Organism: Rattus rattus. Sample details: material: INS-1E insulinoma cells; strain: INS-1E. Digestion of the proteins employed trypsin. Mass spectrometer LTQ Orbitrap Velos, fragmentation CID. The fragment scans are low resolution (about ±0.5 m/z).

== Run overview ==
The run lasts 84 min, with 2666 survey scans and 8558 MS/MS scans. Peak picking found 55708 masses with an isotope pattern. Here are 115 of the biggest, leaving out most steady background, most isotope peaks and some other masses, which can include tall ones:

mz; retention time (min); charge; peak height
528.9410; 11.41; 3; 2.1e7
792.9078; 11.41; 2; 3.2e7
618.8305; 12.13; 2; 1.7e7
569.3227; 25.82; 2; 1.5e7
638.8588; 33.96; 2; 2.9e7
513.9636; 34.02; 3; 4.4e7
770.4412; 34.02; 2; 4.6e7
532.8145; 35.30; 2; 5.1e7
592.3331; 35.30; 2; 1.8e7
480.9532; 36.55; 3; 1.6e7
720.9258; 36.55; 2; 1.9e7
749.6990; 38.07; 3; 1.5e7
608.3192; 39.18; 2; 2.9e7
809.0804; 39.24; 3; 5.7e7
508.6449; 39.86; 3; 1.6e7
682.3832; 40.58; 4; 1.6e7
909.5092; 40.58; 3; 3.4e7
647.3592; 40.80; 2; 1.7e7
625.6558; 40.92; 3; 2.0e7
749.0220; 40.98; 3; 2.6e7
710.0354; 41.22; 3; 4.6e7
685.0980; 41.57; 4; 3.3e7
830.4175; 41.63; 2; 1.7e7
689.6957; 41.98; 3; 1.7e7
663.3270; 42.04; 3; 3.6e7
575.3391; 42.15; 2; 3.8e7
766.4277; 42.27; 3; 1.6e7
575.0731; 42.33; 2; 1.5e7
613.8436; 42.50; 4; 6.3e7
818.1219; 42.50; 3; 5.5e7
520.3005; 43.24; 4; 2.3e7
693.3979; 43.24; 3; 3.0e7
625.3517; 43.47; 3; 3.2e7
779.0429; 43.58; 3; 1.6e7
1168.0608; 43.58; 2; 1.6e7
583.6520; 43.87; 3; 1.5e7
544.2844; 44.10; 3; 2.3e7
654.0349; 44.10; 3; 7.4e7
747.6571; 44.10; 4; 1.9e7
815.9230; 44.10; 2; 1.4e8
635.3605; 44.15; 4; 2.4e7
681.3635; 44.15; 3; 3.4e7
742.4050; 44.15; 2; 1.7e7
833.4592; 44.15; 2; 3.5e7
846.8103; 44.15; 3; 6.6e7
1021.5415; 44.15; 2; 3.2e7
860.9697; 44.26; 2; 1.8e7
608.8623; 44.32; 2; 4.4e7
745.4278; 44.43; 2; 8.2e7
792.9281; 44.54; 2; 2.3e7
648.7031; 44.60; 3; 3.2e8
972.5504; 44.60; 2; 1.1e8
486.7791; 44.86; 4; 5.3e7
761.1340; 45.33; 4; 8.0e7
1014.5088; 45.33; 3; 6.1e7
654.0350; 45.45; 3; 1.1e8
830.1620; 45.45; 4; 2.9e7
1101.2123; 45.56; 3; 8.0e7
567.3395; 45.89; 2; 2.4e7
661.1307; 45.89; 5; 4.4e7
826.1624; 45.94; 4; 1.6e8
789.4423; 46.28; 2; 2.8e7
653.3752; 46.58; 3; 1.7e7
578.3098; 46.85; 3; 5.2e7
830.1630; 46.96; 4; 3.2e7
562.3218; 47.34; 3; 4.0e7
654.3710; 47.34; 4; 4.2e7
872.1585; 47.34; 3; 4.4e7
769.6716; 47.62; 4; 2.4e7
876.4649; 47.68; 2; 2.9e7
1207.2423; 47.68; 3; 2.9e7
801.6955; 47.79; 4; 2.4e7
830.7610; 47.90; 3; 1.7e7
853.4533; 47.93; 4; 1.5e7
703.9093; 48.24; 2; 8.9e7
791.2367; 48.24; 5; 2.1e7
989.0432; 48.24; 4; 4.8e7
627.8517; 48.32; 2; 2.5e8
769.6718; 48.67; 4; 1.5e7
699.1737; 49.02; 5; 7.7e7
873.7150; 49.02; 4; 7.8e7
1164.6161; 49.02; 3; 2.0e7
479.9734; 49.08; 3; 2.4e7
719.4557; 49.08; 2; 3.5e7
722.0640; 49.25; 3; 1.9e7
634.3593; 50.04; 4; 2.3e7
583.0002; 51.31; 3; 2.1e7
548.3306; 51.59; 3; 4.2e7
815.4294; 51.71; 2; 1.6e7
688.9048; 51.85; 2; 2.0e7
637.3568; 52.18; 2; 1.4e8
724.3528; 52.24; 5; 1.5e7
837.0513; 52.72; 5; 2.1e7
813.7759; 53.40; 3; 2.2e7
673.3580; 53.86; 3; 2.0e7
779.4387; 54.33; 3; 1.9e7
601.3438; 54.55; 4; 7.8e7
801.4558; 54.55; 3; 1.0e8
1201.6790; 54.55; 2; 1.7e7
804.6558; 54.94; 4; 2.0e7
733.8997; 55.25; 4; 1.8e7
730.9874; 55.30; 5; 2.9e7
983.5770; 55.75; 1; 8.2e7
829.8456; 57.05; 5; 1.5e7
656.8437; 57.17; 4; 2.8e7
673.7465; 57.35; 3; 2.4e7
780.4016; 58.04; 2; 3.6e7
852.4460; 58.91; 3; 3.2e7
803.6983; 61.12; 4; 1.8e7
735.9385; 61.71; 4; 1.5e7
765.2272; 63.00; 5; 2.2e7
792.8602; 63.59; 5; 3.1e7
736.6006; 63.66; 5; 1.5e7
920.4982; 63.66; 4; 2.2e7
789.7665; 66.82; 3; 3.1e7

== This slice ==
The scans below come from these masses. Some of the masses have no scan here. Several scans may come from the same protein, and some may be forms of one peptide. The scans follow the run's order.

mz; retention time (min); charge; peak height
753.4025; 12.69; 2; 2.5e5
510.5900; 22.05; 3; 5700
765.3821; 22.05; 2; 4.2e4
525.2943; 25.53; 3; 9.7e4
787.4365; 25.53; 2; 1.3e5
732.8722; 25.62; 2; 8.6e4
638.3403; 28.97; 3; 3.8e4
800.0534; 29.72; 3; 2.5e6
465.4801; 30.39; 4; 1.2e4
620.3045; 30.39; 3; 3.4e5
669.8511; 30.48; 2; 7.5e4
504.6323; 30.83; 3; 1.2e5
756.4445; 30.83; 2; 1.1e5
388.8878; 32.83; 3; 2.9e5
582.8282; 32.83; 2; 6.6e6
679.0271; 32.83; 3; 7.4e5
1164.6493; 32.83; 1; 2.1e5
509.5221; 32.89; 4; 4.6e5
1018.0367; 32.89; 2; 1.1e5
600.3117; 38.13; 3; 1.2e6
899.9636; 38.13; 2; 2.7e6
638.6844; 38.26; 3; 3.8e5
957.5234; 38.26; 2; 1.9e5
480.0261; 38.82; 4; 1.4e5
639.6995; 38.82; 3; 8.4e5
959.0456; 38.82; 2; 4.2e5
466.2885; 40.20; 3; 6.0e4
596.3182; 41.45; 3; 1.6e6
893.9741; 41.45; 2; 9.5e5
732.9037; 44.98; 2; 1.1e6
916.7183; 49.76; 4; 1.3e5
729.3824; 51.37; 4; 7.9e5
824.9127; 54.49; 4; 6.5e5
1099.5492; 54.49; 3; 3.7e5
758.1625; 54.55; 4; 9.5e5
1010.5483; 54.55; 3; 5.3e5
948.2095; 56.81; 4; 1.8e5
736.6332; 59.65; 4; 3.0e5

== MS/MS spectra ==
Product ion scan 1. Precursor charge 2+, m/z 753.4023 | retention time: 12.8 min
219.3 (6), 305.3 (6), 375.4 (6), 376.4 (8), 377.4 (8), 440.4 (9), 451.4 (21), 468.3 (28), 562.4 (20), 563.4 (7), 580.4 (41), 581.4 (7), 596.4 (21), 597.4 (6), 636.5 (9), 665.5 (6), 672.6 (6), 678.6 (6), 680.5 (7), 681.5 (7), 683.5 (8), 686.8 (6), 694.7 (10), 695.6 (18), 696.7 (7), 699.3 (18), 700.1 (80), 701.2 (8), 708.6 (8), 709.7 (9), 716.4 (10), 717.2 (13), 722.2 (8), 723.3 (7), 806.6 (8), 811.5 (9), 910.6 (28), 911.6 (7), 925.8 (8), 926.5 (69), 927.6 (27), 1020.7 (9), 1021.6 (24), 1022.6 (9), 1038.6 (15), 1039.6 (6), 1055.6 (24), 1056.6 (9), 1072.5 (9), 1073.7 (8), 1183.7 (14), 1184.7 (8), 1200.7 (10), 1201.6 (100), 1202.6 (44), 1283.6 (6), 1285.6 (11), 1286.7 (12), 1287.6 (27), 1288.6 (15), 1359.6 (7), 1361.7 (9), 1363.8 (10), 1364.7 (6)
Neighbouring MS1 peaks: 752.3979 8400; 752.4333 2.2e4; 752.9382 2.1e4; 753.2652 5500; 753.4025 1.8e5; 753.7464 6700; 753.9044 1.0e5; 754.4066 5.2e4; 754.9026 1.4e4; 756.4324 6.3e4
Top hit: [iTRAQ8plex]-YQSQDEK[iTRAQ8plex]
Estimated confidence: confident
Interpreted peaks: 440.4 (a1+) | 451.4 (y1+) | 468.3 (b1+) | 562.4 (y2-H2O+) | 580.4 (y2+) | 581.4 (y2+ isotope) | 596.4 (b2+) | 597.4 (b2+ isotope) | 665.5 (b3-H2O+) | 683.5 (b3+) | 695.6 (y3+) | 696.7 (y3+ isotope) | 806.6 (y4-NH3+) | 811.5 (b4+) | 910.6 (y5+) | 911.6 (y5+ isotope) | 926.5 (b5+) | 927.6 (b5+ isotope) | 1020.7 (y6-H2O+) | 1021.6 (y6-NH3+) | 1022.6 (y6-NH3+ isotope) | 1038.6 (y6+) | 1039.6 (y6+ isotope) | 1055.6 (b6+) | 1056.6 (b6+ isotope)

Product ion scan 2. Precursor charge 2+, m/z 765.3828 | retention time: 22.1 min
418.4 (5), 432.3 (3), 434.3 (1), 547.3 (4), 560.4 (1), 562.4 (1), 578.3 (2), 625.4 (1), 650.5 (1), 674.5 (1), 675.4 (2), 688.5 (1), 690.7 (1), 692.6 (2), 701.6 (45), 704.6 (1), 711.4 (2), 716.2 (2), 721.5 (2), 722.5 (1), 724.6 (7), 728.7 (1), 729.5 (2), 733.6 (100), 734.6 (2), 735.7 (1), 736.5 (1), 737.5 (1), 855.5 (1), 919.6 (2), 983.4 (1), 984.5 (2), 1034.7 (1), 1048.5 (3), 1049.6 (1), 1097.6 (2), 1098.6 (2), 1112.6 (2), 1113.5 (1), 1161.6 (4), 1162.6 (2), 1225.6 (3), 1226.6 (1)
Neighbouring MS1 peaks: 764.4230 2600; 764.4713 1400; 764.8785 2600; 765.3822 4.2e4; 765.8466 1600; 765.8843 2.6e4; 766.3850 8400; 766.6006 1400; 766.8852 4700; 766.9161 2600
Top hit: [iTRAQ8plex]-LEQM[Oxidation]M[Oxidation]EASVR
Estimated confidence: fairly confident
Interpreted peaks: 418.4 (b1+) | 432.3 (y4+) | 547.3 (b2+) | 675.4 (b3+) | 1098.6 (b6+)

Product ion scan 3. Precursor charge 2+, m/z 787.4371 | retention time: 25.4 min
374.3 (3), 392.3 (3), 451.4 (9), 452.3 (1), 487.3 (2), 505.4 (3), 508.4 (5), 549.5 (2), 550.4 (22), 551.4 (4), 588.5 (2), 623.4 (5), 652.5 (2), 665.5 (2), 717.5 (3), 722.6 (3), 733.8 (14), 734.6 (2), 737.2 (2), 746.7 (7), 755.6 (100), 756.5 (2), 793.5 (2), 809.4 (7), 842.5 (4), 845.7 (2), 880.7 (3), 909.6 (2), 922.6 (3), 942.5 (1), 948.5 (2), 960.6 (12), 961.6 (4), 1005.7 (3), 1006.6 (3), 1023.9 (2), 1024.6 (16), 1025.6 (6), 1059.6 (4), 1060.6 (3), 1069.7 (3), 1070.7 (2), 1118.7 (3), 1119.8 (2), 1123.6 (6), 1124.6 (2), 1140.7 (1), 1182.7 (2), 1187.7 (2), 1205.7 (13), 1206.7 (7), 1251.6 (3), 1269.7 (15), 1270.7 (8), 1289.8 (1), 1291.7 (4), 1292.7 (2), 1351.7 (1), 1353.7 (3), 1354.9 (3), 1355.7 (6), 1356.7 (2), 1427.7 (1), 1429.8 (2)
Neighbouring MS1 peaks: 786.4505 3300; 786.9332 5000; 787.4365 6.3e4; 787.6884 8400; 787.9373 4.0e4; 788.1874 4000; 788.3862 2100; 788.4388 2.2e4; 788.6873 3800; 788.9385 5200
Top hit: [iTRAQ8plex]-SLM[Oxidation]EQDVK[iTRAQ8plex]
Estimated confidence: confident
Interpreted peaks: 392.3 (b1+) | 451.4 (y1+) | 452.3 (y1+ isotope) | 505.4 (b2+) | 550.4 (y2+) | 551.4 (y2+ isotope) | 652.5 (b3+) | 665.5 (y3+) | 793.5 (y4+) | 909.6 (b5+) | 922.6 (y5+) | 1024.6 (b6+) | 1025.6 (b6+ isotope) | 1069.7 (y6+) | 1070.7 (y6+ isotope) | 1123.6 (b7+) | 1124.6 (b7+ isotope) | 1182.7 (y7+)

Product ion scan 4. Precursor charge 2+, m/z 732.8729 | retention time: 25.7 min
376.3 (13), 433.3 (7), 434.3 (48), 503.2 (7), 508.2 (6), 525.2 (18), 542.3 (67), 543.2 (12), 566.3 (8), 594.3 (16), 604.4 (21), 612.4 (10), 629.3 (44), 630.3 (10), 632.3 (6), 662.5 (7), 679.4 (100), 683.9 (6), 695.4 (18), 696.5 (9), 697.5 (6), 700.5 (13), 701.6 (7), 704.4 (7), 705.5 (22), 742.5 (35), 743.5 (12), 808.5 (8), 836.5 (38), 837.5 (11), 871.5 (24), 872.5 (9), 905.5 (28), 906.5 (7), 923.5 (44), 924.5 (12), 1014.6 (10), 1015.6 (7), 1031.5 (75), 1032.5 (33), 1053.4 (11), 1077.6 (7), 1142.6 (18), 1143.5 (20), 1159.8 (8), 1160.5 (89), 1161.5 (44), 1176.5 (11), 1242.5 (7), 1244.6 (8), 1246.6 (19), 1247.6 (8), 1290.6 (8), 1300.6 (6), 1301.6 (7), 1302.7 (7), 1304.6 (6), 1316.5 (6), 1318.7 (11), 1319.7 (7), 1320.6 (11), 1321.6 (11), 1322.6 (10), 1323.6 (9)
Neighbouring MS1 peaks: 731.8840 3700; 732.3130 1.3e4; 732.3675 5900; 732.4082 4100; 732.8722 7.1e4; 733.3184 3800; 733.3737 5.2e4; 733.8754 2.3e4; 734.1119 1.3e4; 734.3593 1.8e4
Top hit: [iTRAQ8plex]-EC[Carbamidomethyl]ELSPGVNR
Estimated confidence: confident
Interpreted peaks: 434.3 (b1+) | 542.3 (y5+) | 543.2 (y5+ isotope) | 566.3 (a2+) | 594.3 (b2+) | 612.4 (y6-NH3+) | 629.3 (y6+) | 630.3 (y6+ isotope) | 695.4 (a3+) | 705.5 (b3-H2O+) | 742.5 (y7+) | 743.5 (y7+ isotope) | 808.5 (a4+) | 836.5 (b4+) | 837.5 (b4+ isotope) | 871.5 (y8+) | 872.5 (y8+ isotope) | 905.5 (b5-H2O+) | 923.5 (b5+) | 924.5 (b5+ isotope) | 1014.6 (y9-NH3+) | 1015.6 (y9-NH3+ isotope) | 1031.5 (y9+) | 1032.5 (y9+ isotope) | 1077.6 (b7+) | 1176.5 (b8+) | 1290.6 (b9+)

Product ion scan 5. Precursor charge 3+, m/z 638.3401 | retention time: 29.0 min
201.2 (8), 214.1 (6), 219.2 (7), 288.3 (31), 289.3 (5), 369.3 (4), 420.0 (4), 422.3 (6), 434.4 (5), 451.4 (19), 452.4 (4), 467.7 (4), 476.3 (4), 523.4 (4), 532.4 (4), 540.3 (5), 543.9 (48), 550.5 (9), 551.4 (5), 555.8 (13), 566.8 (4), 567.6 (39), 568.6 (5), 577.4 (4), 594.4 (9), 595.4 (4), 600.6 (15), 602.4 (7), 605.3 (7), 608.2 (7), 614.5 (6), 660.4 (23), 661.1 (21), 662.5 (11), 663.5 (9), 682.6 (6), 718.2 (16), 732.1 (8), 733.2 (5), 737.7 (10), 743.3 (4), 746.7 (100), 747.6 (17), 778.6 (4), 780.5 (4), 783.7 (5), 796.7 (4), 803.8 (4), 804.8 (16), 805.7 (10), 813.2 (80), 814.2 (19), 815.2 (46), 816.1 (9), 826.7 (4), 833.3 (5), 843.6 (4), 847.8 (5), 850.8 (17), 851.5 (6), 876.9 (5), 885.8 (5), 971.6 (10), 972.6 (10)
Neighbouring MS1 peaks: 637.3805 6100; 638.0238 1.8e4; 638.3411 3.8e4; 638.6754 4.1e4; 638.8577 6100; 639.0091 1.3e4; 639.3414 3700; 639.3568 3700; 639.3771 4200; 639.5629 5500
Top hit: unassigned

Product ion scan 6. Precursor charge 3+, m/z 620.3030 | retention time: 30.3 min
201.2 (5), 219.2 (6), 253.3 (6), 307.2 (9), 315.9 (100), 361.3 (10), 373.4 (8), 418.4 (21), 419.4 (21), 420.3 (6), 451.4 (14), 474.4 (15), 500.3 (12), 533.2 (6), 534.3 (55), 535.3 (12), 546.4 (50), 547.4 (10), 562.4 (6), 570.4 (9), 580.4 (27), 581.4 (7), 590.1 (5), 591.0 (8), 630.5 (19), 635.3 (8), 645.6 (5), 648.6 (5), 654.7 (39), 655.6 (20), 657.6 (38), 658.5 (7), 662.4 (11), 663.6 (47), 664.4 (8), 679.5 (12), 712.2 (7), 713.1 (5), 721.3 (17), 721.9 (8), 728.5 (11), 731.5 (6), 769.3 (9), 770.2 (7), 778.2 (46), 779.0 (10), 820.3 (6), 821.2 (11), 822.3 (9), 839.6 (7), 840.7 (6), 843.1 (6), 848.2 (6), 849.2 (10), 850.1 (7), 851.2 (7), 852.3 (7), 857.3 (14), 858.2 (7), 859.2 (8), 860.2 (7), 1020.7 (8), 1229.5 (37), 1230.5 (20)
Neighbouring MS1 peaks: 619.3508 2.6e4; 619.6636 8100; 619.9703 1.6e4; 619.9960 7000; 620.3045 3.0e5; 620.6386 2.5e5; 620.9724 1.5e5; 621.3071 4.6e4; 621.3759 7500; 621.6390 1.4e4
Top hit: [iTRAQ8plex]-NDQC[Carbamidomethyl]YEDIRVSR
Estimated confidence: fairly confident
Interpreted peaks: 315.9 (y5++) | 361.3 (y3+) | 373.4 (y6++) | 419.4 (b1+) | 420.3 (b1+ isotope) | 500.3 (y4-NH3+) | 534.3 (b2+) | 535.3 (b2+ isotope) | 630.5 (y5+) | 662.4 (b3+) | 663.6 (y10++) | 721.3 (y11++) | 728.5 (y6-NH3+) | 843.1 (b11++) | 1020.7 (y8-NH3+) | 1229.5 (b7+) | 1230.5 (b7+ isotope)

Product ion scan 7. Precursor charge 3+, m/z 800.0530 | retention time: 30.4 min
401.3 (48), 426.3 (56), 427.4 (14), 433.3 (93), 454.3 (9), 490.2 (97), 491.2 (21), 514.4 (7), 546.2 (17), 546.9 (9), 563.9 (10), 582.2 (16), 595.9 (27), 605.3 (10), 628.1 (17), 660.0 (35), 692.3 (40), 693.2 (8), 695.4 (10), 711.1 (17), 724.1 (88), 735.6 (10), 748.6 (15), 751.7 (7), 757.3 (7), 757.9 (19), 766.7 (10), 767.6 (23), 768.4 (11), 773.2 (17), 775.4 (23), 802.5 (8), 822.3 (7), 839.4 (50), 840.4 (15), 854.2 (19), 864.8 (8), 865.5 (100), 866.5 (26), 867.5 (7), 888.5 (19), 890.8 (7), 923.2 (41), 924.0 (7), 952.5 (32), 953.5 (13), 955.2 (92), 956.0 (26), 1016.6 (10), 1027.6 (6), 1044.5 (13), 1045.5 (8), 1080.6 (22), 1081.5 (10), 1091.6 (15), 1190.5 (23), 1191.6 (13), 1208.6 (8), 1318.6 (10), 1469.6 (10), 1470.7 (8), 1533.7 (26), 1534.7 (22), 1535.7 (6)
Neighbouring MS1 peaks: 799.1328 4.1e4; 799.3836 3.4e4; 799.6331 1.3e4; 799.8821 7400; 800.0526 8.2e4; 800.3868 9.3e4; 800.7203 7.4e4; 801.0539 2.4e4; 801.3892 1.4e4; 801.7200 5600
Top hit: [iTRAQ8plex]-RAM[Oxidation]ADPEVQQIM[Dioxidation]SDPAMR
Estimated confidence: doubtful
Not ruled out: [iTRAQ8plex]-RAM[Oxidation]ADPEVQQIMSDPAM[Dioxidation]R - doubtful
Same sequence; the site is what is uncertain.
Interpreted peaks, assuming the first: 433.3 (a1+) | 514.4 (b2-H2O+) | 595.9 (b8++ or y10-H2O++) | 660.0 (b9++) | 724.1 (b10++) | 767.6 (y13++) | 839.4 (y7+) | 840.4 (y7+ isotope) | 865.5 (b5+) | 866.5 (b5+ isotope) | 952.5 (y8+) | 953.5 (y8+ isotope) | 1080.6 (y9+) | 1081.5 (y9+ isotope) | 1091.6 (b7+) | 1190.5 (y10-H2O+ or b8+) | 1208.6 (y10+) | 1318.6 (b9+) | 1533.7 (y13+) | 1534.7 (y13+ isotope)

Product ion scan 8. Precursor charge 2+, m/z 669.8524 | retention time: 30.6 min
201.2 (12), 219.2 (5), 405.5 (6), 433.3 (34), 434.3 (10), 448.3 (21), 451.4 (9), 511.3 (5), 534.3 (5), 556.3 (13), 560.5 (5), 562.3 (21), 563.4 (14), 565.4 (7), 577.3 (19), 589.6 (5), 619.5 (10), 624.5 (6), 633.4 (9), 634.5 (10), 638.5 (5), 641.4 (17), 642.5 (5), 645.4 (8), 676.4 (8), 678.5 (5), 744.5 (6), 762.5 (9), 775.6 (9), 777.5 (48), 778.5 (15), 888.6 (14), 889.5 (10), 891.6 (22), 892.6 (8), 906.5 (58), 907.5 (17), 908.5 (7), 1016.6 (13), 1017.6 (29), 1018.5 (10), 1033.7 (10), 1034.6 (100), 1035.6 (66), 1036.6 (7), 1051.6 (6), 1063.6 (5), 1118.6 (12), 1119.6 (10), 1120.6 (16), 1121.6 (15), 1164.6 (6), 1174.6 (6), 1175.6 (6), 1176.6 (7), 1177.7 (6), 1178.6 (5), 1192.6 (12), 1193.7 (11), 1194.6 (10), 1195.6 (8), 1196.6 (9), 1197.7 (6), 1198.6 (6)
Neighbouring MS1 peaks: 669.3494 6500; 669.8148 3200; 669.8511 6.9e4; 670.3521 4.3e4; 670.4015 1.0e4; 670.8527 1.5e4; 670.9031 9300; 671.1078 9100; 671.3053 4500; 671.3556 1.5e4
Top hit: [iTRAQ8plex]-QETVEC[Carbamidomethyl]LR
Estimated confidence: confident
Interpreted peaks: 405.5 (a1+) | 433.3 (b1+) | 434.3 (b1+ isotope) | 448.3 (y3+) | 534.3 (a2+) | 562.3 (b2+) | 577.3 (y4+) | 645.4 (b3-H2O+) | 676.4 (y5+) | 744.5 (b4-H2O+) | 762.5 (b4+) | 777.5 (y6+) | 778.5 (y6+ isotope) | 888.6 (y7-H2O+) | 891.6 (b5+) | 892.6 (b5+ isotope) | 906.5 (y7+) | 907.5 (y7+ isotope) | 1034.6 (b6-NH3+) | 1035.6 (b6-NH3+ isotope) | 1051.6 (b6+) | 1164.6 (b7+)

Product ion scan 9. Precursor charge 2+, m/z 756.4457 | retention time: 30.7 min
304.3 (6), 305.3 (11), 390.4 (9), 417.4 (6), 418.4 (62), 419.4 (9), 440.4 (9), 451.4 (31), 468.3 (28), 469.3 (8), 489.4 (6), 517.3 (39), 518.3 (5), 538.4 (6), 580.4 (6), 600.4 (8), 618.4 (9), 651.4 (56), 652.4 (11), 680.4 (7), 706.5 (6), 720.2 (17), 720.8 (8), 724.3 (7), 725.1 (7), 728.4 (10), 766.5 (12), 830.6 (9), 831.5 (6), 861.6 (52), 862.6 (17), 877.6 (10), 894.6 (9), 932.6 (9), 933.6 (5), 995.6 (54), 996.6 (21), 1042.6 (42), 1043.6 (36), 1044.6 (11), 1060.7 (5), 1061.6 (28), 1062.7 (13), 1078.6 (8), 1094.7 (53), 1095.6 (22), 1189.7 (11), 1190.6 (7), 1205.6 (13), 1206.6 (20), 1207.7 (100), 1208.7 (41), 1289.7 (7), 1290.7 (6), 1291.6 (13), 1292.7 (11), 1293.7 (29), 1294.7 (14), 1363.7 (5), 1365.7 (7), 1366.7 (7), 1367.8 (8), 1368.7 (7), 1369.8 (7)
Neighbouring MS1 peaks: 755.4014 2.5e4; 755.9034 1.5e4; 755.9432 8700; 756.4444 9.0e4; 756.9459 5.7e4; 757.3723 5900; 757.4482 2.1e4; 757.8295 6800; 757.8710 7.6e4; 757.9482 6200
Top hit: [iTRAQ8plex]-LVTQDAEK[iTRAQ8plex]
Estimated confidence: confident
Interpreted peaks: 390.4 (a1+) | 418.4 (b1+) | 419.4 (b1+ isotope) | 451.4 (y1+) | 489.4 (a2+) | 517.3 (b2+) | 518.3 (b2+ isotope) | 580.4 (y2+) | 600.4 (b3-H2O+) | 618.4 (b3+) | 651.4 (y3+) | 652.4 (y3+ isotope) | 766.5 (y4+) | 861.6 (b5+) | 862.6 (b5+ isotope) | 877.6 (y5-NH3+) | 894.6 (y5+) | 932.6 (b6+) | 933.6 (b6+ isotope) | 995.6 (y6+) | 996.6 (y6+ isotope) | 1061.6 (b7+) | 1062.7 (b7+ isotope) | 1094.7 (y7+) | 1095.6 (y7+ isotope)

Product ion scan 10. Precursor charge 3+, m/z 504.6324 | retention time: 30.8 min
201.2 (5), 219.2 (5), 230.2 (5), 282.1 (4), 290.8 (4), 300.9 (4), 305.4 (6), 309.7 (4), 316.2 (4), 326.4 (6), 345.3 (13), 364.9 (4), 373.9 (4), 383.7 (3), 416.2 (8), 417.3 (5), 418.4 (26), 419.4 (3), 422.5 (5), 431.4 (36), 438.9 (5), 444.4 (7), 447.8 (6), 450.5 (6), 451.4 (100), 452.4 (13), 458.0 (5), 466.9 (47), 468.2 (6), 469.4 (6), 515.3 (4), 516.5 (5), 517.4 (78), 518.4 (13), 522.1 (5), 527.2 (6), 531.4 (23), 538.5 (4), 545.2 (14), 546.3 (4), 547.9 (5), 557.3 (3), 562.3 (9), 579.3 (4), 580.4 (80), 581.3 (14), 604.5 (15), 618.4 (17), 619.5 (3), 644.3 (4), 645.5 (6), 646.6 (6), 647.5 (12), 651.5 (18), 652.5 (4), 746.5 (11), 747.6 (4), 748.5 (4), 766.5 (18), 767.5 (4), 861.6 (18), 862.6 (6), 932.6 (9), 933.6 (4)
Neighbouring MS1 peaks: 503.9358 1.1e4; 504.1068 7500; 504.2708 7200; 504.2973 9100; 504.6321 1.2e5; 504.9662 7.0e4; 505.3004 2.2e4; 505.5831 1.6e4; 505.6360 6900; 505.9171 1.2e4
Same neutral mass as scan 9, at another charge and at about the same time. Shared peaks include scan 9's b2+, b3+, b5+, b6+, y1+, y2+, y3+ and y4+.
Top hit: [iTRAQ8plex]-LVTQDAEK[iTRAQ8plex]
Estimated confidence: confident
Interpreted peaks: 373.9 (b4++) | 383.7 (y4++) | 418.4 (b1+) | 419.4 (b1+ isotope) | 431.4 (b5++) | 447.8 (y5++) | 451.4 (y1+) | 452.4 (y1+ isotope) | 466.9 (b6++) | 517.4 (b2+) | 518.4 (b2+ isotope) | 531.4 (b7++) | 547.9 (y7++) | 562.3 (y2-H2O+) | 580.4 (y2+) | 581.3 (y2+ isotope) | 618.4 (b3+) | 619.5 (b3+ isotope) | 651.5 (y3+) | 652.5 (y3+ isotope) | 746.5 (b4+) | 747.6 (b4+ isotope) | 766.5 (y4+) | 767.5 (y4+ isotope) | 861.6 (b5+) | 862.6 (b5+ isotope) | 932.6 (b6+) | 933.6 (b6+ isotope)

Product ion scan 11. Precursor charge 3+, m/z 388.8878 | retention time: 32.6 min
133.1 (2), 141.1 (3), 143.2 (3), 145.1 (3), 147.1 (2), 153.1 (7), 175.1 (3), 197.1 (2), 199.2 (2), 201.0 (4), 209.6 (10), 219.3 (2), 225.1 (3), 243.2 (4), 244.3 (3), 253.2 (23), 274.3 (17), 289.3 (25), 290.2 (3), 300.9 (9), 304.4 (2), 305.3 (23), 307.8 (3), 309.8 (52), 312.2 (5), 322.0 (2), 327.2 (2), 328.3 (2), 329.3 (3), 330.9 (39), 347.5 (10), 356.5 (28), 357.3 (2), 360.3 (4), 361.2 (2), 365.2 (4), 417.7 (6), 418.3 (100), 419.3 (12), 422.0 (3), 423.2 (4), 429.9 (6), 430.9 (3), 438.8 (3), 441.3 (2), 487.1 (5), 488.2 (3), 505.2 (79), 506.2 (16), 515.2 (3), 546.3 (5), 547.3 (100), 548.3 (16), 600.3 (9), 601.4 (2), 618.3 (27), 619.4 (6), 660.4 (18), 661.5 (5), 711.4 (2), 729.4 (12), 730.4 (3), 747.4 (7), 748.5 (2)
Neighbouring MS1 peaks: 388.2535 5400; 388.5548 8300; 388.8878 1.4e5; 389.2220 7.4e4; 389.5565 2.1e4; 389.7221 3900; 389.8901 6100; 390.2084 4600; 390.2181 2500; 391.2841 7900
Top hit: [iTRAQ8plex]-LELSENR
Estimated confidence: fairly confident
Interpreted peaks: 175.1 (y1+) | 209.6 (y3++ or b1++) | 253.2 (y4++) | 274.3 (b2++) | 289.3 (y2+) | 300.9 (y5-H2O++) | 309.8 (y5++) | 330.9 (b3++) | 418.3 (b1+) | 419.3 (b1+ isotope) | 505.2 (y4+) | 506.2 (y4+ isotope) | 547.3 (b2+) | 548.3 (b2+ isotope) | 600.3 (y5-H2O+) | 601.4 (y5-H2O+ isotope) | 618.3 (y5+) | 619.4 (y5+ isotope) | 660.4 (b3+) | 661.5 (b3+ isotope)

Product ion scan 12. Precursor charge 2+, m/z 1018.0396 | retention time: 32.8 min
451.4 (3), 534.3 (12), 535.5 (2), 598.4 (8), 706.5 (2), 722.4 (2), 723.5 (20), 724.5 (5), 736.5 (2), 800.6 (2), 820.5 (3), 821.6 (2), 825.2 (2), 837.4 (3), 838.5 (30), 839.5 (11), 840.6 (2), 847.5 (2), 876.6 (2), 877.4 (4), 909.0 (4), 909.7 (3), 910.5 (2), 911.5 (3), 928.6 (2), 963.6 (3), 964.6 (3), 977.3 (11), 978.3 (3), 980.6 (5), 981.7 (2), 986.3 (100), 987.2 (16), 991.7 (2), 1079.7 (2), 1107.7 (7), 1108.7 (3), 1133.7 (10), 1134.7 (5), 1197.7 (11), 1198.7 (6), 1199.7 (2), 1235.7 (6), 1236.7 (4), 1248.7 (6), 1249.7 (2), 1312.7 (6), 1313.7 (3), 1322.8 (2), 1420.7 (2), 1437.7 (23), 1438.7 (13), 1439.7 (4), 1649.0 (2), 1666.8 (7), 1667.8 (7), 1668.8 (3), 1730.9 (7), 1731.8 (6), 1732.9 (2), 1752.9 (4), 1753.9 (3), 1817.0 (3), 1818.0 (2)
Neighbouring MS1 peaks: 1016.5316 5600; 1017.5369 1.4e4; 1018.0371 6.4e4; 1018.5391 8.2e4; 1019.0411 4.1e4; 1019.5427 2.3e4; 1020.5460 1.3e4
Top hit: [iTRAQ8plex]-RFDDAVVQSDM[Oxidation]K[iTRAQ8plex]
Estimated confidence: confident
Interpreted peaks: 451.4 (y1+) | 598.4 (y2+) | 706.5 (b3-NH3+) | 723.5 (b3+) | 724.5 (b3+ isotope) | 820.5 (b4-H2O+) | 838.5 (b4+) | 839.5 (b4+ isotope) | 911.5 (y5-NH3+) | 928.6 (y5+) | 980.6 (a6+) | 1107.7 (b7+) | 1197.7 (y8+) | 1198.7 (y8+ isotope) | 1235.7 (b8+) | 1236.7 (b8+ isotope) | 1312.7 (y9+) | 1313.7 (y9+ isotope) | 1322.8 (b9+) | 1420.7 (b10-NH3+) | 1437.7 (b10+) | 1438.7 (b10+ isotope)

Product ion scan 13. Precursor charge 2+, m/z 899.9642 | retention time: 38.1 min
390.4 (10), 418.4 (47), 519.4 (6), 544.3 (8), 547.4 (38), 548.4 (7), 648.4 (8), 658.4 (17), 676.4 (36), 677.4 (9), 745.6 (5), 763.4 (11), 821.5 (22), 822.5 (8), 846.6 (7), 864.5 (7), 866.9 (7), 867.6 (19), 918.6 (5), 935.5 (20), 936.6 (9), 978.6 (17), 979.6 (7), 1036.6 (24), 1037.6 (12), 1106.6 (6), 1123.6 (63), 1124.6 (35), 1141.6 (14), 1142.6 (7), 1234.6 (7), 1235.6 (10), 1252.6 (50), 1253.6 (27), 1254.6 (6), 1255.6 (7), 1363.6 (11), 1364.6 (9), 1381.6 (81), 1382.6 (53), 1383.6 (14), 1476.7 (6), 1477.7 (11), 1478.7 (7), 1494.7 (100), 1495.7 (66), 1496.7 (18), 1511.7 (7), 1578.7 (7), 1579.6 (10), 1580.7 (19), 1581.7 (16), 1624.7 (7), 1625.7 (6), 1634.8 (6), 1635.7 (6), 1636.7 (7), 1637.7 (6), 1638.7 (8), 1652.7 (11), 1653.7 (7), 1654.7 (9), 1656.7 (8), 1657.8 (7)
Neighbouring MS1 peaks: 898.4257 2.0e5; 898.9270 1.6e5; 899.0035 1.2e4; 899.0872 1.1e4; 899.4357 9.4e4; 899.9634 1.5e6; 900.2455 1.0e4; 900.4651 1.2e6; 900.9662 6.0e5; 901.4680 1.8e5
Top hit: [iTRAQ8plex]-LEESTNYNQQLR
Estimated confidence: confident
Interpreted peaks: 390.4 (a1+) | 418.4 (b1+) | 519.4 (a2+) | 544.3 (y4+) | 547.4 (b2+) | 548.4 (b2+ isotope) | 648.4 (a3+) | 658.4 (y5+ or b3-H2O+) | 676.4 (b3+) | 677.4 (b3+ isotope) | 745.6 (b4-H2O+) | 763.4 (b4+) | 821.5 (y6+) | 822.5 (y6+ isotope) | 846.6 (b5-H2O+) | 864.5 (b5+) | 918.6 (y7-NH3+) | 935.5 (y7+) | 936.6 (y7+ isotope) | 978.6 (b6+) | 979.6 (b6+ isotope) | 1036.6 (y8+) | 1037.6 (y8+ isotope) | 1106.6 (y9-NH3+) | 1123.6 (y9+) | 1124.6 (y9+ isotope) | 1141.6 (b7+) | 1142.6 (b7+ isotope) | 1234.6 (y10-H2O+) | 1235.6 (y10-NH3+) | 1252.6 (y10+) | 1253.6 (y10+ isotope) | 1255.6 (b8+) | 1363.6 (y11-H2O+) | 1364.6 (y11-H2O+ isotope) | 1381.6 (y11+) | 1382.6 (y11+ isotope) | 1511.7 (b10+) | 1624.7 (b11+) | 1625.7 (b11+ isotope)

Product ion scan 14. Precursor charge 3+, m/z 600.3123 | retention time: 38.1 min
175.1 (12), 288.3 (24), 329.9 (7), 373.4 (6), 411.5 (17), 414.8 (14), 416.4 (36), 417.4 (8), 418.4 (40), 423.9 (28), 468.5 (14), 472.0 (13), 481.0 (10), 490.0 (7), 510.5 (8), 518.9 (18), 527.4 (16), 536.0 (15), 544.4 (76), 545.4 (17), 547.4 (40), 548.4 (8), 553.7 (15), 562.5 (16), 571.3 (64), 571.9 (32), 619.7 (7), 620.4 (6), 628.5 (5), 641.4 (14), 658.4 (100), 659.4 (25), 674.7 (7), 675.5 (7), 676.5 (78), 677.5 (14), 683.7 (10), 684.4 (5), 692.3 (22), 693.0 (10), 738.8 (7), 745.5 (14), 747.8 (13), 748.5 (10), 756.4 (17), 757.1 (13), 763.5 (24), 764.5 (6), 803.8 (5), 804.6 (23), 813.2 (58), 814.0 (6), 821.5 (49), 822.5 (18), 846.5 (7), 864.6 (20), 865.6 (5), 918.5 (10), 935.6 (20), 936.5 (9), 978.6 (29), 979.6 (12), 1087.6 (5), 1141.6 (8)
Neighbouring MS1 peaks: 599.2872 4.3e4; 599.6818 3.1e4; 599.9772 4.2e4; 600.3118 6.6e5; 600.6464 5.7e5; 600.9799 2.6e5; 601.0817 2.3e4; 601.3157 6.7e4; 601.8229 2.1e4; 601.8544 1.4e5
The same neutral mass as scan 13, in a different charge state and at about the same time. Shared peaks include that scan's b3+, b4+, b5+, b6+, b7+, y4+, y6+ and y7+.
Top hit: [iTRAQ8plex]-LEESTNYNQQLR
Estimated confidence: confident
Interpreted peaks: 175.1 (y1+) | 288.3 (y2+) | 329.9 (y5++) | 411.5 (y6++) | 416.4 (y3+) | 417.4 (y3+ isotope) | 418.4 (b1+) | 468.5 (y7++) | 481.0 (b6-H2O++) | 490.0 (b6++) | 518.9 (y8++) | 527.4 (y4-NH3+) | 544.4 (y4+) | 545.4 (y4+ isotope) | 547.4 (b2+) | 548.4 (b2+ isotope) | 562.5 (y9++ or b7-H2O++) | 571.3 (b7++) | 628.5 (b8++) | 641.4 (y5-NH3+) | 658.4 (y5+) | 659.4 (y5+ isotope) | 676.5 (b3+) | 677.5 (b3+ isotope) | 692.3 (b9++) | 745.5 (b4-H2O+) | 756.4 (b10++) | 763.5 (b4+) | 764.5 (b4+ isotope) | 813.2 (b11++) | 821.5 (y6+) | 822.5 (y6+ isotope) | 846.5 (b5-H2O+) | 864.6 (b5+) | 865.6 (b5+ isotope) | 918.5 (y7-NH3+) | 935.6 (y7+) | 936.5 (y7+ isotope) | 978.6 (b6+) | 979.6 (b6+ isotope) | 1141.6 (b7+)

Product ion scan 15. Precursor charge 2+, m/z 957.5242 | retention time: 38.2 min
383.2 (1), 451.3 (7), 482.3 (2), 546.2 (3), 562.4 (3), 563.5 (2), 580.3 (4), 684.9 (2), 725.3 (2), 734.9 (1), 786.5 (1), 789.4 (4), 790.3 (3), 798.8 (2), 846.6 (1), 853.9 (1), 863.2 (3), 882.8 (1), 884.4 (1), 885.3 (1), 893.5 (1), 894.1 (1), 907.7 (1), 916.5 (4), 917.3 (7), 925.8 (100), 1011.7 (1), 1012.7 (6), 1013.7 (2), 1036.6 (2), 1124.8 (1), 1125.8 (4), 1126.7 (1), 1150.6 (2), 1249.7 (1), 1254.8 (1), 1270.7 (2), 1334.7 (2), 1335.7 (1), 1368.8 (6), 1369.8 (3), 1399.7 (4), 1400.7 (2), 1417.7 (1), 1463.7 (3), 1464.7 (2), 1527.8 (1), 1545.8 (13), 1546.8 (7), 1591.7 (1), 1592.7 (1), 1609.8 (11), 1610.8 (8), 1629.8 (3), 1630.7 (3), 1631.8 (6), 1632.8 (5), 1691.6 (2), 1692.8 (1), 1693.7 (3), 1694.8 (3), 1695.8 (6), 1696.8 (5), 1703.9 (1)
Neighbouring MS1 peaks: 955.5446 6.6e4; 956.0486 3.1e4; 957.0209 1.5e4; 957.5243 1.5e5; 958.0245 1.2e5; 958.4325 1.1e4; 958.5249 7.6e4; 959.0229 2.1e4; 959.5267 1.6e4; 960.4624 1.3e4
Top hit: [Acetyl]-M[Oxidation]EQVNELK[iTRAQ8plex]EK[iTRAQ8plex]
Estimated confidence: confident
Interpreted peaks: 451.3 (y1+) | 546.2 (b4+) | 562.4 (y2-H2O+) | 580.3 (y2+) | 863.2 (y9++) | 1012.7 (y3+) | 1013.7 (y3+ isotope) | 1125.8 (y4+) | 1126.7 (y4+ isotope) | 1334.7 (b8+) | 1335.7 (b8+ isotope) | 1368.8 (y6+) | 1369.8 (y6+ isotope) | 1463.7 (b9+) | 1464.7 (b9+ isotope)

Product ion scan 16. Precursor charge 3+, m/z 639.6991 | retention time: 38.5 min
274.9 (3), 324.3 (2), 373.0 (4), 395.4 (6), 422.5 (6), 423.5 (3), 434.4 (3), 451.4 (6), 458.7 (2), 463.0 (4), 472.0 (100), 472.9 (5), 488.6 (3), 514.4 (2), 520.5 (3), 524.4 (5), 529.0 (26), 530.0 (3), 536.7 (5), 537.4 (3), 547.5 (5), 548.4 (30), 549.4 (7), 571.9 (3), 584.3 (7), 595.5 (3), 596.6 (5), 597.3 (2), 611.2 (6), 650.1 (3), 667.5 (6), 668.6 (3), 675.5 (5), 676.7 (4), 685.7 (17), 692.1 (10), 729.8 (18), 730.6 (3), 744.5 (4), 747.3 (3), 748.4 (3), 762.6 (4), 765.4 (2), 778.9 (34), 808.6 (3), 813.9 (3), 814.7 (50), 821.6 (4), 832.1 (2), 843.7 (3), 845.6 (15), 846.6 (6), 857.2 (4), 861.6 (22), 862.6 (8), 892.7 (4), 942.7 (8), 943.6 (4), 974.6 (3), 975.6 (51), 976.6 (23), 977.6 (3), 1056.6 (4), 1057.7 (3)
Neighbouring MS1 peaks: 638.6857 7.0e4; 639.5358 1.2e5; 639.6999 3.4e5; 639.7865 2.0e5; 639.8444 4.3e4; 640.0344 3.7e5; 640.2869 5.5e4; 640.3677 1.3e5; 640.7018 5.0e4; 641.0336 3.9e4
Top hit: [iTRAQ8plex]-ELQSVNPPEAPK[iTRAQ8plex]
Estimated confidence: confident
Interpreted peaks: 451.4 (y1+) | 472.0 (y6++) | 529.0 (y7++) | 547.5 (b2+) | 548.4 (y2+) | 549.4 (y2+ isotope) | 675.5 (b3+) | 685.7 (b10++) | 744.5 (b4-H2O+) | 762.6 (b4+) | 845.6 (y5+) | 846.6 (y5+ isotope) | 861.6 (b5+) | 862.6 (b5+ isotope) | 942.7 (y6+) | 943.6 (y6+ isotope) | 975.6 (b6+) | 976.6 (b6+ isotope) | 1056.6 (y7+) | 1057.7 (y7+ isotope)

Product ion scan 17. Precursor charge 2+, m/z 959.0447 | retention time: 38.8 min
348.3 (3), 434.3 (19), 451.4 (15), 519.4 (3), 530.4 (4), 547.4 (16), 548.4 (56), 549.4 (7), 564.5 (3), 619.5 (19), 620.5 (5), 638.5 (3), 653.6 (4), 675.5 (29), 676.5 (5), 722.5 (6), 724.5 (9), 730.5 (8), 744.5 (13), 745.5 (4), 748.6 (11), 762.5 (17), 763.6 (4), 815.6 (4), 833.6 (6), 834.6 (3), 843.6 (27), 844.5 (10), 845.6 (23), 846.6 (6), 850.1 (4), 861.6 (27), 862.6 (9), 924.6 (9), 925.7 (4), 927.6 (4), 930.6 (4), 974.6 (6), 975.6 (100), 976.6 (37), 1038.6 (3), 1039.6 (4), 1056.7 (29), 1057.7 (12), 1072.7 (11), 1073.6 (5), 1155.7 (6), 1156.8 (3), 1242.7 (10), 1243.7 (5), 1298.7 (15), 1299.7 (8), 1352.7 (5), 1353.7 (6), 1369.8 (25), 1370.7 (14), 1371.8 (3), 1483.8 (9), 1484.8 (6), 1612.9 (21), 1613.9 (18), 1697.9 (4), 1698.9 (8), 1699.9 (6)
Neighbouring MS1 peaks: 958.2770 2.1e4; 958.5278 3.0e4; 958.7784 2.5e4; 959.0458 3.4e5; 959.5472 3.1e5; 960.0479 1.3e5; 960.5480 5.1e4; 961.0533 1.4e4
The same neutral mass as scan 16, at another charge and at about the same time. The peaks in common include that scan's b3+, b4+, b5+, b6+, y1+, y2+, y5+ and y7+.
Top hit: [iTRAQ8plex]-ELQSVNPPEAPK[iTRAQ8plex]
Estimated confidence: confident
Interpreted peaks: 434.3 (b1+) | 451.4 (y1+) | 519.4 (a2+) | 547.4 (b2+) | 548.4 (y2+) | 549.4 (y2+ isotope) | 619.5 (y3+) | 620.5 (y3+ isotope) | 675.5 (b3+) | 676.5 (b3+ isotope) | 730.5 (y4-H2O+) | 744.5 (b4-H2O+) | 748.6 (y4+) | 762.5 (b4+) | 763.6 (b4+ isotope) | 833.6 (a5+) | 843.6 (b5-H2O+) | 845.6 (y5+) | 846.6 (y5+ isotope) | 861.6 (b5+) | 862.6 (b5+ isotope) | 924.6 (y6-H2O+) | 925.7 (y6-H2O+ isotope) | 975.6 (b6+) | 976.6 (b6+ isotope) | 1038.6 (y7-H2O+) | 1039.6 (y7-NH3+) | 1056.7 (y7+) | 1057.7 (y7+ isotope) | 1072.7 (b7+) | 1073.6 (b7+ isotope) | 1155.7 (y8+) | 1156.8 (y8+ isotope) | 1242.7 (y9+) | 1243.7 (y9+ isotope) | 1298.7 (b9+) | 1299.7 (b9+ isotope) | 1353.7 (y10-NH3+) | 1369.8 (b10+) | 1483.8 (y11+) | 1484.8 (y11+ isotope)

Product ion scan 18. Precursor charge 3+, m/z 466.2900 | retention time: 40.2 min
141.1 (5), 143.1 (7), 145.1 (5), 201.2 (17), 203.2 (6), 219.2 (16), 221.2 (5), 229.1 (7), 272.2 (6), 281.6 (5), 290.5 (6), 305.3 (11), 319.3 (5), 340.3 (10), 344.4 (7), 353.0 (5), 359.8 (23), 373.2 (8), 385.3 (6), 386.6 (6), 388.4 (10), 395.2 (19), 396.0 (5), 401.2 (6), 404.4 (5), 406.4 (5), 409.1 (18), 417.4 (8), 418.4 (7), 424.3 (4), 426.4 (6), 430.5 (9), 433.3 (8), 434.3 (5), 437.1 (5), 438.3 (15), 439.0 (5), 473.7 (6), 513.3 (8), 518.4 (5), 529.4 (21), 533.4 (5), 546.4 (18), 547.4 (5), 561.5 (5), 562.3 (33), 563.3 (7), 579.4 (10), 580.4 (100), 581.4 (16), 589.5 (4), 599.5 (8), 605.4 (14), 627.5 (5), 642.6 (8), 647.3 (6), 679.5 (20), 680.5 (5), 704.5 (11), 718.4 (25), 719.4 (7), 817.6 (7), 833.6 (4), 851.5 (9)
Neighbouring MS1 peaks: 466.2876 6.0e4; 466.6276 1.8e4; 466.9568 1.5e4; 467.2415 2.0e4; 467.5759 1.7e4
Top hit: [iTRAQ8plex]-LQTAVEK[iTRAQ8plex]
Estimated confidence: fairly confident
Interpreted peaks: 340.3 (y3++) | 359.8 (b4++) | 417.4 (y5-H2O++) | 426.4 (y5++) | 433.3 (y1-H2O+) | 518.4 (a2+) | 529.4 (b2-NH3+) | 546.4 (b2+) | 547.4 (b2+ isotope) | 562.3 (y2-H2O+) | 563.3 (y2-H2O+ isotope) | 580.4 (y2+) | 581.4 (y2+ isotope) | 679.5 (y3+) | 680.5 (y3+ isotope) | 718.4 (b4+) | 719.4 (b4+ isotope) | 817.6 (b5+) | 851.5 (y5+)

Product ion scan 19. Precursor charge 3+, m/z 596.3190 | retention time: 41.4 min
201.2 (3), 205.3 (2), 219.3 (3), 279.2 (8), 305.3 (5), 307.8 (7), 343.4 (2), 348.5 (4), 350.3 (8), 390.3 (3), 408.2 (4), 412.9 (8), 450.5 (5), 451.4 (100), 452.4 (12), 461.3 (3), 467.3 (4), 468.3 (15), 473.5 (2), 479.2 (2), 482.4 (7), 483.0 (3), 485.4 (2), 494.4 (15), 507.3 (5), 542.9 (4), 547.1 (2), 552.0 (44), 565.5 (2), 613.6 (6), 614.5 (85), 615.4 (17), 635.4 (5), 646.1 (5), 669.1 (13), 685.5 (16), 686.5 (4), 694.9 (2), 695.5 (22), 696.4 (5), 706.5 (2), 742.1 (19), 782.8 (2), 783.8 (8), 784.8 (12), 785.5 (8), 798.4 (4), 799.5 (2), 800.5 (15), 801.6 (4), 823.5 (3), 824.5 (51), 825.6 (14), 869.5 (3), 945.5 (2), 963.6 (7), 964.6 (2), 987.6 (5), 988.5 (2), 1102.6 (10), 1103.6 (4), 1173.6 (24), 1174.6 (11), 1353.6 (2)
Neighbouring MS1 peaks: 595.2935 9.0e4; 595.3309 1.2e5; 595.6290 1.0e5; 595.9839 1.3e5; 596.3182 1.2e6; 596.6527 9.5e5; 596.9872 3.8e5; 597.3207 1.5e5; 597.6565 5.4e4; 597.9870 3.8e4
Top hit: [iTRAQ8plex]-YQVEYDAYK[iTRAQ8plex]
Estimated confidence: confident
Interpreted peaks: 307.8 (y2++) | 343.4 (y3++) | 412.9 (b4++) | 451.4 (y1+) | 452.4 (y1+ isotope) | 468.3 (b1+) | 473.5 (y5-H2O++) | 482.4 (y5++) | 494.4 (b5++) | 542.9 (b6-H2O++) | 547.1 (y6++) | 552.0 (b6++) | 614.5 (y2+) | 615.4 (y2+ isotope) | 669.1 (b8++) | 685.5 (y3+) | 686.5 (y3+ isotope) | 695.5 (b3+) | 696.4 (b3+ isotope) | 800.5 (y4+) | 801.6 (y4+ isotope) | 824.5 (b4+) | 825.6 (b4+ isotope) | 963.6 (y5+) | 964.6 (y5+ isotope) | 987.6 (b5+) | 988.5 (b5+ isotope) | 1102.6 (b6+) | 1103.6 (b6+ isotope) | 1173.6 (b7+) | 1174.6 (b7+ isotope)

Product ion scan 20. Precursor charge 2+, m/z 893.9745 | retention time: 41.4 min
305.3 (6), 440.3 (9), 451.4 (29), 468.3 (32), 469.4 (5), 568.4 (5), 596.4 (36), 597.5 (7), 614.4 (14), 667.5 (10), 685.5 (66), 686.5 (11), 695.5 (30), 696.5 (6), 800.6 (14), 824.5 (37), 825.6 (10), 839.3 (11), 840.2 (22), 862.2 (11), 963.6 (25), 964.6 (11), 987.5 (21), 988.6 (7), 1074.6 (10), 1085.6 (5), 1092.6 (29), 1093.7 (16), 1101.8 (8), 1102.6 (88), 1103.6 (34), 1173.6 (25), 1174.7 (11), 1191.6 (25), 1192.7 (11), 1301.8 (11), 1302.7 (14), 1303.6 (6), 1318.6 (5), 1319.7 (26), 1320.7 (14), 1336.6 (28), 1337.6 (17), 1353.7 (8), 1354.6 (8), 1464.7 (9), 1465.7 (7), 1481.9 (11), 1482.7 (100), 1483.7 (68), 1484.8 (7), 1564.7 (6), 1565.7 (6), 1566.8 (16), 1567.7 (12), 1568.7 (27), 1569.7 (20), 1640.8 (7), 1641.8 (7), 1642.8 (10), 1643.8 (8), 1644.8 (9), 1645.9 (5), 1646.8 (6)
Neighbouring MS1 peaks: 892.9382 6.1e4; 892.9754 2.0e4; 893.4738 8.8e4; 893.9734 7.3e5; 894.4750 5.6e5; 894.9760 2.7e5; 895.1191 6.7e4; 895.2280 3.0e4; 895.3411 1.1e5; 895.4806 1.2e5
Same neutral mass as scan 19, at another charge and at about the same time. Shared peaks include that scan's b5+, b6+, b7+, y1+, y2+, y3+, y4+ and y5+.
Top hit: [iTRAQ8plex]-YQVEYDAYK[iTRAQ8plex]
Estimated confidence: confident
Interpreted peaks: 440.3 (a1+) | 451.4 (y1+) | 468.3 (b1+) | 469.4 (b1+ isotope) | 568.4 (a2+) | 596.4 (b2+) | 614.4 (y2+) | 667.5 (a3+ or y3-H2O+) | 685.5 (y3+) | 686.5 (y3+ isotope) | 695.5 (b3+) | 696.5 (b3+ isotope) | 800.6 (y4+) | 824.5 (b4+) | 825.6 (b4+ isotope) | 963.6 (y5+) | 964.6 (y5+ isotope) | 987.5 (b5+) | 988.6 (b5+ isotope) | 1074.6 (y6-H2O+ or a6+) | 1085.6 (b6-NH3+) | 1092.6 (y6+) | 1093.7 (y6+ isotope) | 1102.6 (b6+) | 1103.6 (b6+ isotope) | 1173.6 (b7+) | 1191.6 (y7+) | 1192.7 (y7+ isotope) | 1301.8 (y8-H2O+) | 1302.7 (y8-NH3+) | 1303.6 (y8-NH3+ isotope) | 1318.6 (b8-H2O+) | 1319.7 (y8+ or b8-NH3+) | 1336.6 (b8+) | 1337.6 (b8+ isotope)

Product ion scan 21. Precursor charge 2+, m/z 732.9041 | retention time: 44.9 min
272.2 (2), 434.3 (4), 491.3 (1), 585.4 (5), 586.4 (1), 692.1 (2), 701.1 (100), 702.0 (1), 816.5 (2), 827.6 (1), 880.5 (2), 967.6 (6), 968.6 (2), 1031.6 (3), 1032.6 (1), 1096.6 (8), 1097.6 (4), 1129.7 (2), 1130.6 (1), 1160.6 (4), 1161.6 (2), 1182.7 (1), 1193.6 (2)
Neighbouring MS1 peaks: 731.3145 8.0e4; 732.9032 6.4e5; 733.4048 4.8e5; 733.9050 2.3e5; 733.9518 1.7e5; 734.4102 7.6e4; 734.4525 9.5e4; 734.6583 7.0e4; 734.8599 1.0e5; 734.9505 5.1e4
Top hit: [iTRAQ8plex]-EGM[Oxidation]LETLVPR
Estimated confidence: fairly confident
Interpreted peaks: 272.2 (y2+) | 434.3 (b1+) | 491.3 (b2+) | 585.4 (y5+) | 586.4 (y5+ isotope) | 880.5 (b5+) | 1031.6 (y9+) | 1032.6 (y9+ isotope) | 1193.6 (b8+)

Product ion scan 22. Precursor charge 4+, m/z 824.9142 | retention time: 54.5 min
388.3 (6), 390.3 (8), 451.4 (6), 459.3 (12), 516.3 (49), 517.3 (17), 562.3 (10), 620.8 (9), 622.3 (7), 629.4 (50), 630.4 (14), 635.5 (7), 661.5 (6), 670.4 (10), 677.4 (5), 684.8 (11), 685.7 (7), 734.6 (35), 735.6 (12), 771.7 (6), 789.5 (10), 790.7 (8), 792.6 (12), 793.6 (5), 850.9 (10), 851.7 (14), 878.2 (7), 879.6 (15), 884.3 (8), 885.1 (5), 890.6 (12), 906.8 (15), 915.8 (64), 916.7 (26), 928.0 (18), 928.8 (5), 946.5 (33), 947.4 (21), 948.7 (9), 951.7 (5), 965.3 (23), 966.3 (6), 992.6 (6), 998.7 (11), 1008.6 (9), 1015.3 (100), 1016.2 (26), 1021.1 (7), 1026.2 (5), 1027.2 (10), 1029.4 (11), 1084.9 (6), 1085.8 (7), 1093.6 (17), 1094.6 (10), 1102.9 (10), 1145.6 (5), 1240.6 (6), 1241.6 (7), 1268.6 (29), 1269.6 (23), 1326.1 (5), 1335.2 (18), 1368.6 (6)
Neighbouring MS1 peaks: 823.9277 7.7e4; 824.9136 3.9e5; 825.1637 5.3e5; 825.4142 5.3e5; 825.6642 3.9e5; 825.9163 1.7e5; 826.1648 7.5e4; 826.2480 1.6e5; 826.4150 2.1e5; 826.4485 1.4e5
Top hit: [iTRAQ8plex]-SYDFEFM[Oxidation]QVEK[iTRAQ8plex]PYESYIGANVR
Estimated confidence: confident
Interpreted peaks: 388.3 (y3+) | 459.3 (y4+) | 516.3 (y5+) | 517.3 (y5+ isotope) | 629.4 (y6+) | 630.4 (y6+ isotope) | 670.4 (b3+) | 734.6 (b9++) | 789.5 (a4+) | 792.6 (y7+) | 793.6 (y7+ isotope) | 850.9 (y12++) | 879.6 (y8+) | 906.8 (y13-H2O++) | 915.8 (y13++) | 946.5 (b5+) | 947.4 (b5+ isotope) | 965.3 (y14++) | 1008.6 (y9+) | 1015.3 (b11++) | 1029.4 (y15++) | 1093.6 (b6+) | 1094.6 (b6+ isotope) | 1102.9 (y16++) | 1268.6 (y11+) | 1269.6 (y11+ isotope) | 1368.6 (b8+)

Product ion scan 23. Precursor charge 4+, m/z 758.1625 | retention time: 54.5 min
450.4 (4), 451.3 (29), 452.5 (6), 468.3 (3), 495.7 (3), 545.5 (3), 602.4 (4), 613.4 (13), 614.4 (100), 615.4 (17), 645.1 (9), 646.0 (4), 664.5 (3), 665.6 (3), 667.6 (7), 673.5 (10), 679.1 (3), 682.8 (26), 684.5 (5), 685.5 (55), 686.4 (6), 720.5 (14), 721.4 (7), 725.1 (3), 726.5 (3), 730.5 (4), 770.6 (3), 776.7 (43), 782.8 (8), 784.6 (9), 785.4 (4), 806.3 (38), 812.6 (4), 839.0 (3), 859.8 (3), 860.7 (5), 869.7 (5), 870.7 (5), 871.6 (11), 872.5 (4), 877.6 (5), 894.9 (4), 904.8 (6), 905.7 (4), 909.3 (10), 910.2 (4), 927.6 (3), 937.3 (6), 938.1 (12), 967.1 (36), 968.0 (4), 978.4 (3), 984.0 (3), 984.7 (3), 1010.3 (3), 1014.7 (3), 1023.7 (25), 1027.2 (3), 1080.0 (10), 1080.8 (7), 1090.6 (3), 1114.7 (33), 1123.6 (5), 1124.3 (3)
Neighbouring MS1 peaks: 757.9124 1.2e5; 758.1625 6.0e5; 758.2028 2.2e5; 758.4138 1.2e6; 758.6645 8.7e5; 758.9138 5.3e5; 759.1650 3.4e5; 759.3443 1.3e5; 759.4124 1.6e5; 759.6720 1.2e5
Top hit: [iTRAQ8plex]-AVTEQGAELSNEERNLLSVAYK[iTRAQ8plex]
Estimated confidence: confident
Interpreted peaks: 451.3 (y1+) | 452.5 (y1+ isotope) | 614.4 (y2+) | 615.4 (y2+ isotope) | 685.5 (y3+) | 686.4 (y3+ isotope) | 784.6 (y4+) | 785.4 (y4+ isotope) | 871.6 (y5+) | 967.1 (b15++) | 984.7 (y6+) | 1023.7 (b16++) | 1080.0 (b17++) | 1090.6 (b8+) | 1114.7 (b18-H2O++) | 1123.6 (b18++)

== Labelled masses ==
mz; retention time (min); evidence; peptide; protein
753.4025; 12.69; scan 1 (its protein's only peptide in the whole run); [iTRAQ8plex]-YQSQDEK[iTRAQ8plex]; Tor1aip1 (rests on one peptide)
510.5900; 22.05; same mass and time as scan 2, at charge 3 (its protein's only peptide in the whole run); [iTRAQ8plex]-LEQM[Oxidation]M[Oxidation]EASVR; Vps13c (rests on one peptide)
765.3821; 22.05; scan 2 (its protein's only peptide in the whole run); [iTRAQ8plex]-LEQM[Oxidation]M[Oxidation]EASVR; Vps13c (rests on one peptide)
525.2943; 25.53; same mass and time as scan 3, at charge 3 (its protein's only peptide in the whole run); [iTRAQ8plex]-SLM[Oxidation]EQDVK[iTRAQ8plex]; Fermt2 (rests on one peptide)
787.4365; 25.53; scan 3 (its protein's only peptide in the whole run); [iTRAQ8plex]-SLM[Oxidation]EQDVK[iTRAQ8plex]; Fermt2 (rests on one peptide)
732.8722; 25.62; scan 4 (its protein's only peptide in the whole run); [iTRAQ8plex]-EC[Carbamidomethyl]ELSPGVNR; Srrt (rests on one peptide)
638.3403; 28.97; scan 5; no label; -
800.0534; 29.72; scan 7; [iTRAQ8plex]-RAM[Oxidation]ADPEVQQIM[Dioxidation]SDPAMR (only a guess); Stip1, if the peptide is right
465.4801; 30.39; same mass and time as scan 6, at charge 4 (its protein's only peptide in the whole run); [iTRAQ8plex]-NDQC[Carbamidomethyl]YEDIRVSR; Coro1b (rests on one peptide)
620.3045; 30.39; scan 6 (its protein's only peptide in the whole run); [iTRAQ8plex]-NDQC[Carbamidomethyl]YEDIRVSR; Coro1b (rests on one peptide)
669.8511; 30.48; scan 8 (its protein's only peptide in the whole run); [iTRAQ8plex]-QETVEC[Carbamidomethyl]LR; Camk2g (rests on one peptide)
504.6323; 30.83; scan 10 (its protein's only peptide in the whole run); [iTRAQ8plex]-LVTQDAEK[iTRAQ8plex]; Kdm5b (rests on one peptide)
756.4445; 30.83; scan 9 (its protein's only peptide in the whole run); [iTRAQ8plex]-LVTQDAEK[iTRAQ8plex]; Kdm5b (rests on one peptide)
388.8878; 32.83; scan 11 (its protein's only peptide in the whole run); [iTRAQ8plex]-LELSENR; Anp32a (or a close relative) (rests on one peptide)
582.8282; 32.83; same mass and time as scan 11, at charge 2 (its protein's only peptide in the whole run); [iTRAQ8plex]-LELSENR; Anp32a (or a close relative) (rests on one peptide)
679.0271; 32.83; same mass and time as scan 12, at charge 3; [iTRAQ8plex]-RFDDAVVQSDM[Oxidation]K[iTRAQ8plex]; Hspa8
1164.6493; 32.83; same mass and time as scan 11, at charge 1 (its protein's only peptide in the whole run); [iTRAQ8plex]-LELSENR; Anp32a (or a close relative) (rests on one peptide)
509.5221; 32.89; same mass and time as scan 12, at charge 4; [iTRAQ8plex]-RFDDAVVQSDM[Oxidation]K[iTRAQ8plex]; Hspa8
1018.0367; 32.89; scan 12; [iTRAQ8plex]-RFDDAVVQSDM[Oxidation]K[iTRAQ8plex]; Hspa8
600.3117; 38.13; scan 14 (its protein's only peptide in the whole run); [iTRAQ8plex]-LEESTNYNQQLR; Ccdc88a (rests on one peptide)
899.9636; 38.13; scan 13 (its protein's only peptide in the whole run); [iTRAQ8plex]-LEESTNYNQQLR; Ccdc88a (rests on one peptide)
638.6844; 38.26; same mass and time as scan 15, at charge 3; [Acetyl]-M[Oxidation]EQVNELK[iTRAQ8plex]EK[iTRAQ8plex]; Stip1
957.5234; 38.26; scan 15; [Acetyl]-M[Oxidation]EQVNELK[iTRAQ8plex]EK[iTRAQ8plex]; Stip1
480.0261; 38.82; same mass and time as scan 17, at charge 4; [iTRAQ8plex]-ELQSVNPPEAPK[iTRAQ8plex]; Gpkow
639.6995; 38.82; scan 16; [iTRAQ8plex]-ELQSVNPPEAPK[iTRAQ8plex]; Gpkow
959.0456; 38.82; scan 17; [iTRAQ8plex]-ELQSVNPPEAPK[iTRAQ8plex]; Gpkow
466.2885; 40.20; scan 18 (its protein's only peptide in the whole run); [iTRAQ8plex]-LQTAVEK[iTRAQ8plex]; Iho1 (rests on one peptide)
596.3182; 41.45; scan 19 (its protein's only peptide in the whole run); [iTRAQ8plex]-YQVEYDAYK[iTRAQ8plex]; Tmem11 (rests on one peptide)
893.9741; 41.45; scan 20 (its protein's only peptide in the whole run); [iTRAQ8plex]-YQVEYDAYK[iTRAQ8plex]; Tmem11 (rests on one peptide)
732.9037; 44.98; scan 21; [iTRAQ8plex]-EGM[Oxidation]LETLVPR; Gpkow
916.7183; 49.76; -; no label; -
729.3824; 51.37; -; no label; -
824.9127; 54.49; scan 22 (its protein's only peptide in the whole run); [iTRAQ8plex]-SYDFEFM[Oxidation]QVEK[iTRAQ8plex]PYESYIGANVR; Vps26a (rests on one peptide)
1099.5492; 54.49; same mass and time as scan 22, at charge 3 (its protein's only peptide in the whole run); [iTRAQ8plex]-SYDFEFM[Oxidation]QVEK[iTRAQ8plex]PYESYIGANVR; Vps26a (rests on one peptide)
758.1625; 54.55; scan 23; [iTRAQ8plex]-AVTEQGAELSNEERNLLSVAYK[iTRAQ8plex]; Ywhaq
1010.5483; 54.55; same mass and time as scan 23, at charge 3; [iTRAQ8plex]-AVTEQGAELSNEERNLLSVAYK[iTRAQ8plex]; Ywhaq
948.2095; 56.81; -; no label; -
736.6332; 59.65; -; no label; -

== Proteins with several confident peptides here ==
- Scans 16, 17 and 21: 2 peptides of G-patch domain and KOW motifs-containing protein (Gpkow, G3V8Z3, Rattus norvegicus). These scans cover residues 54-65 and 418-427 of its 487 residues.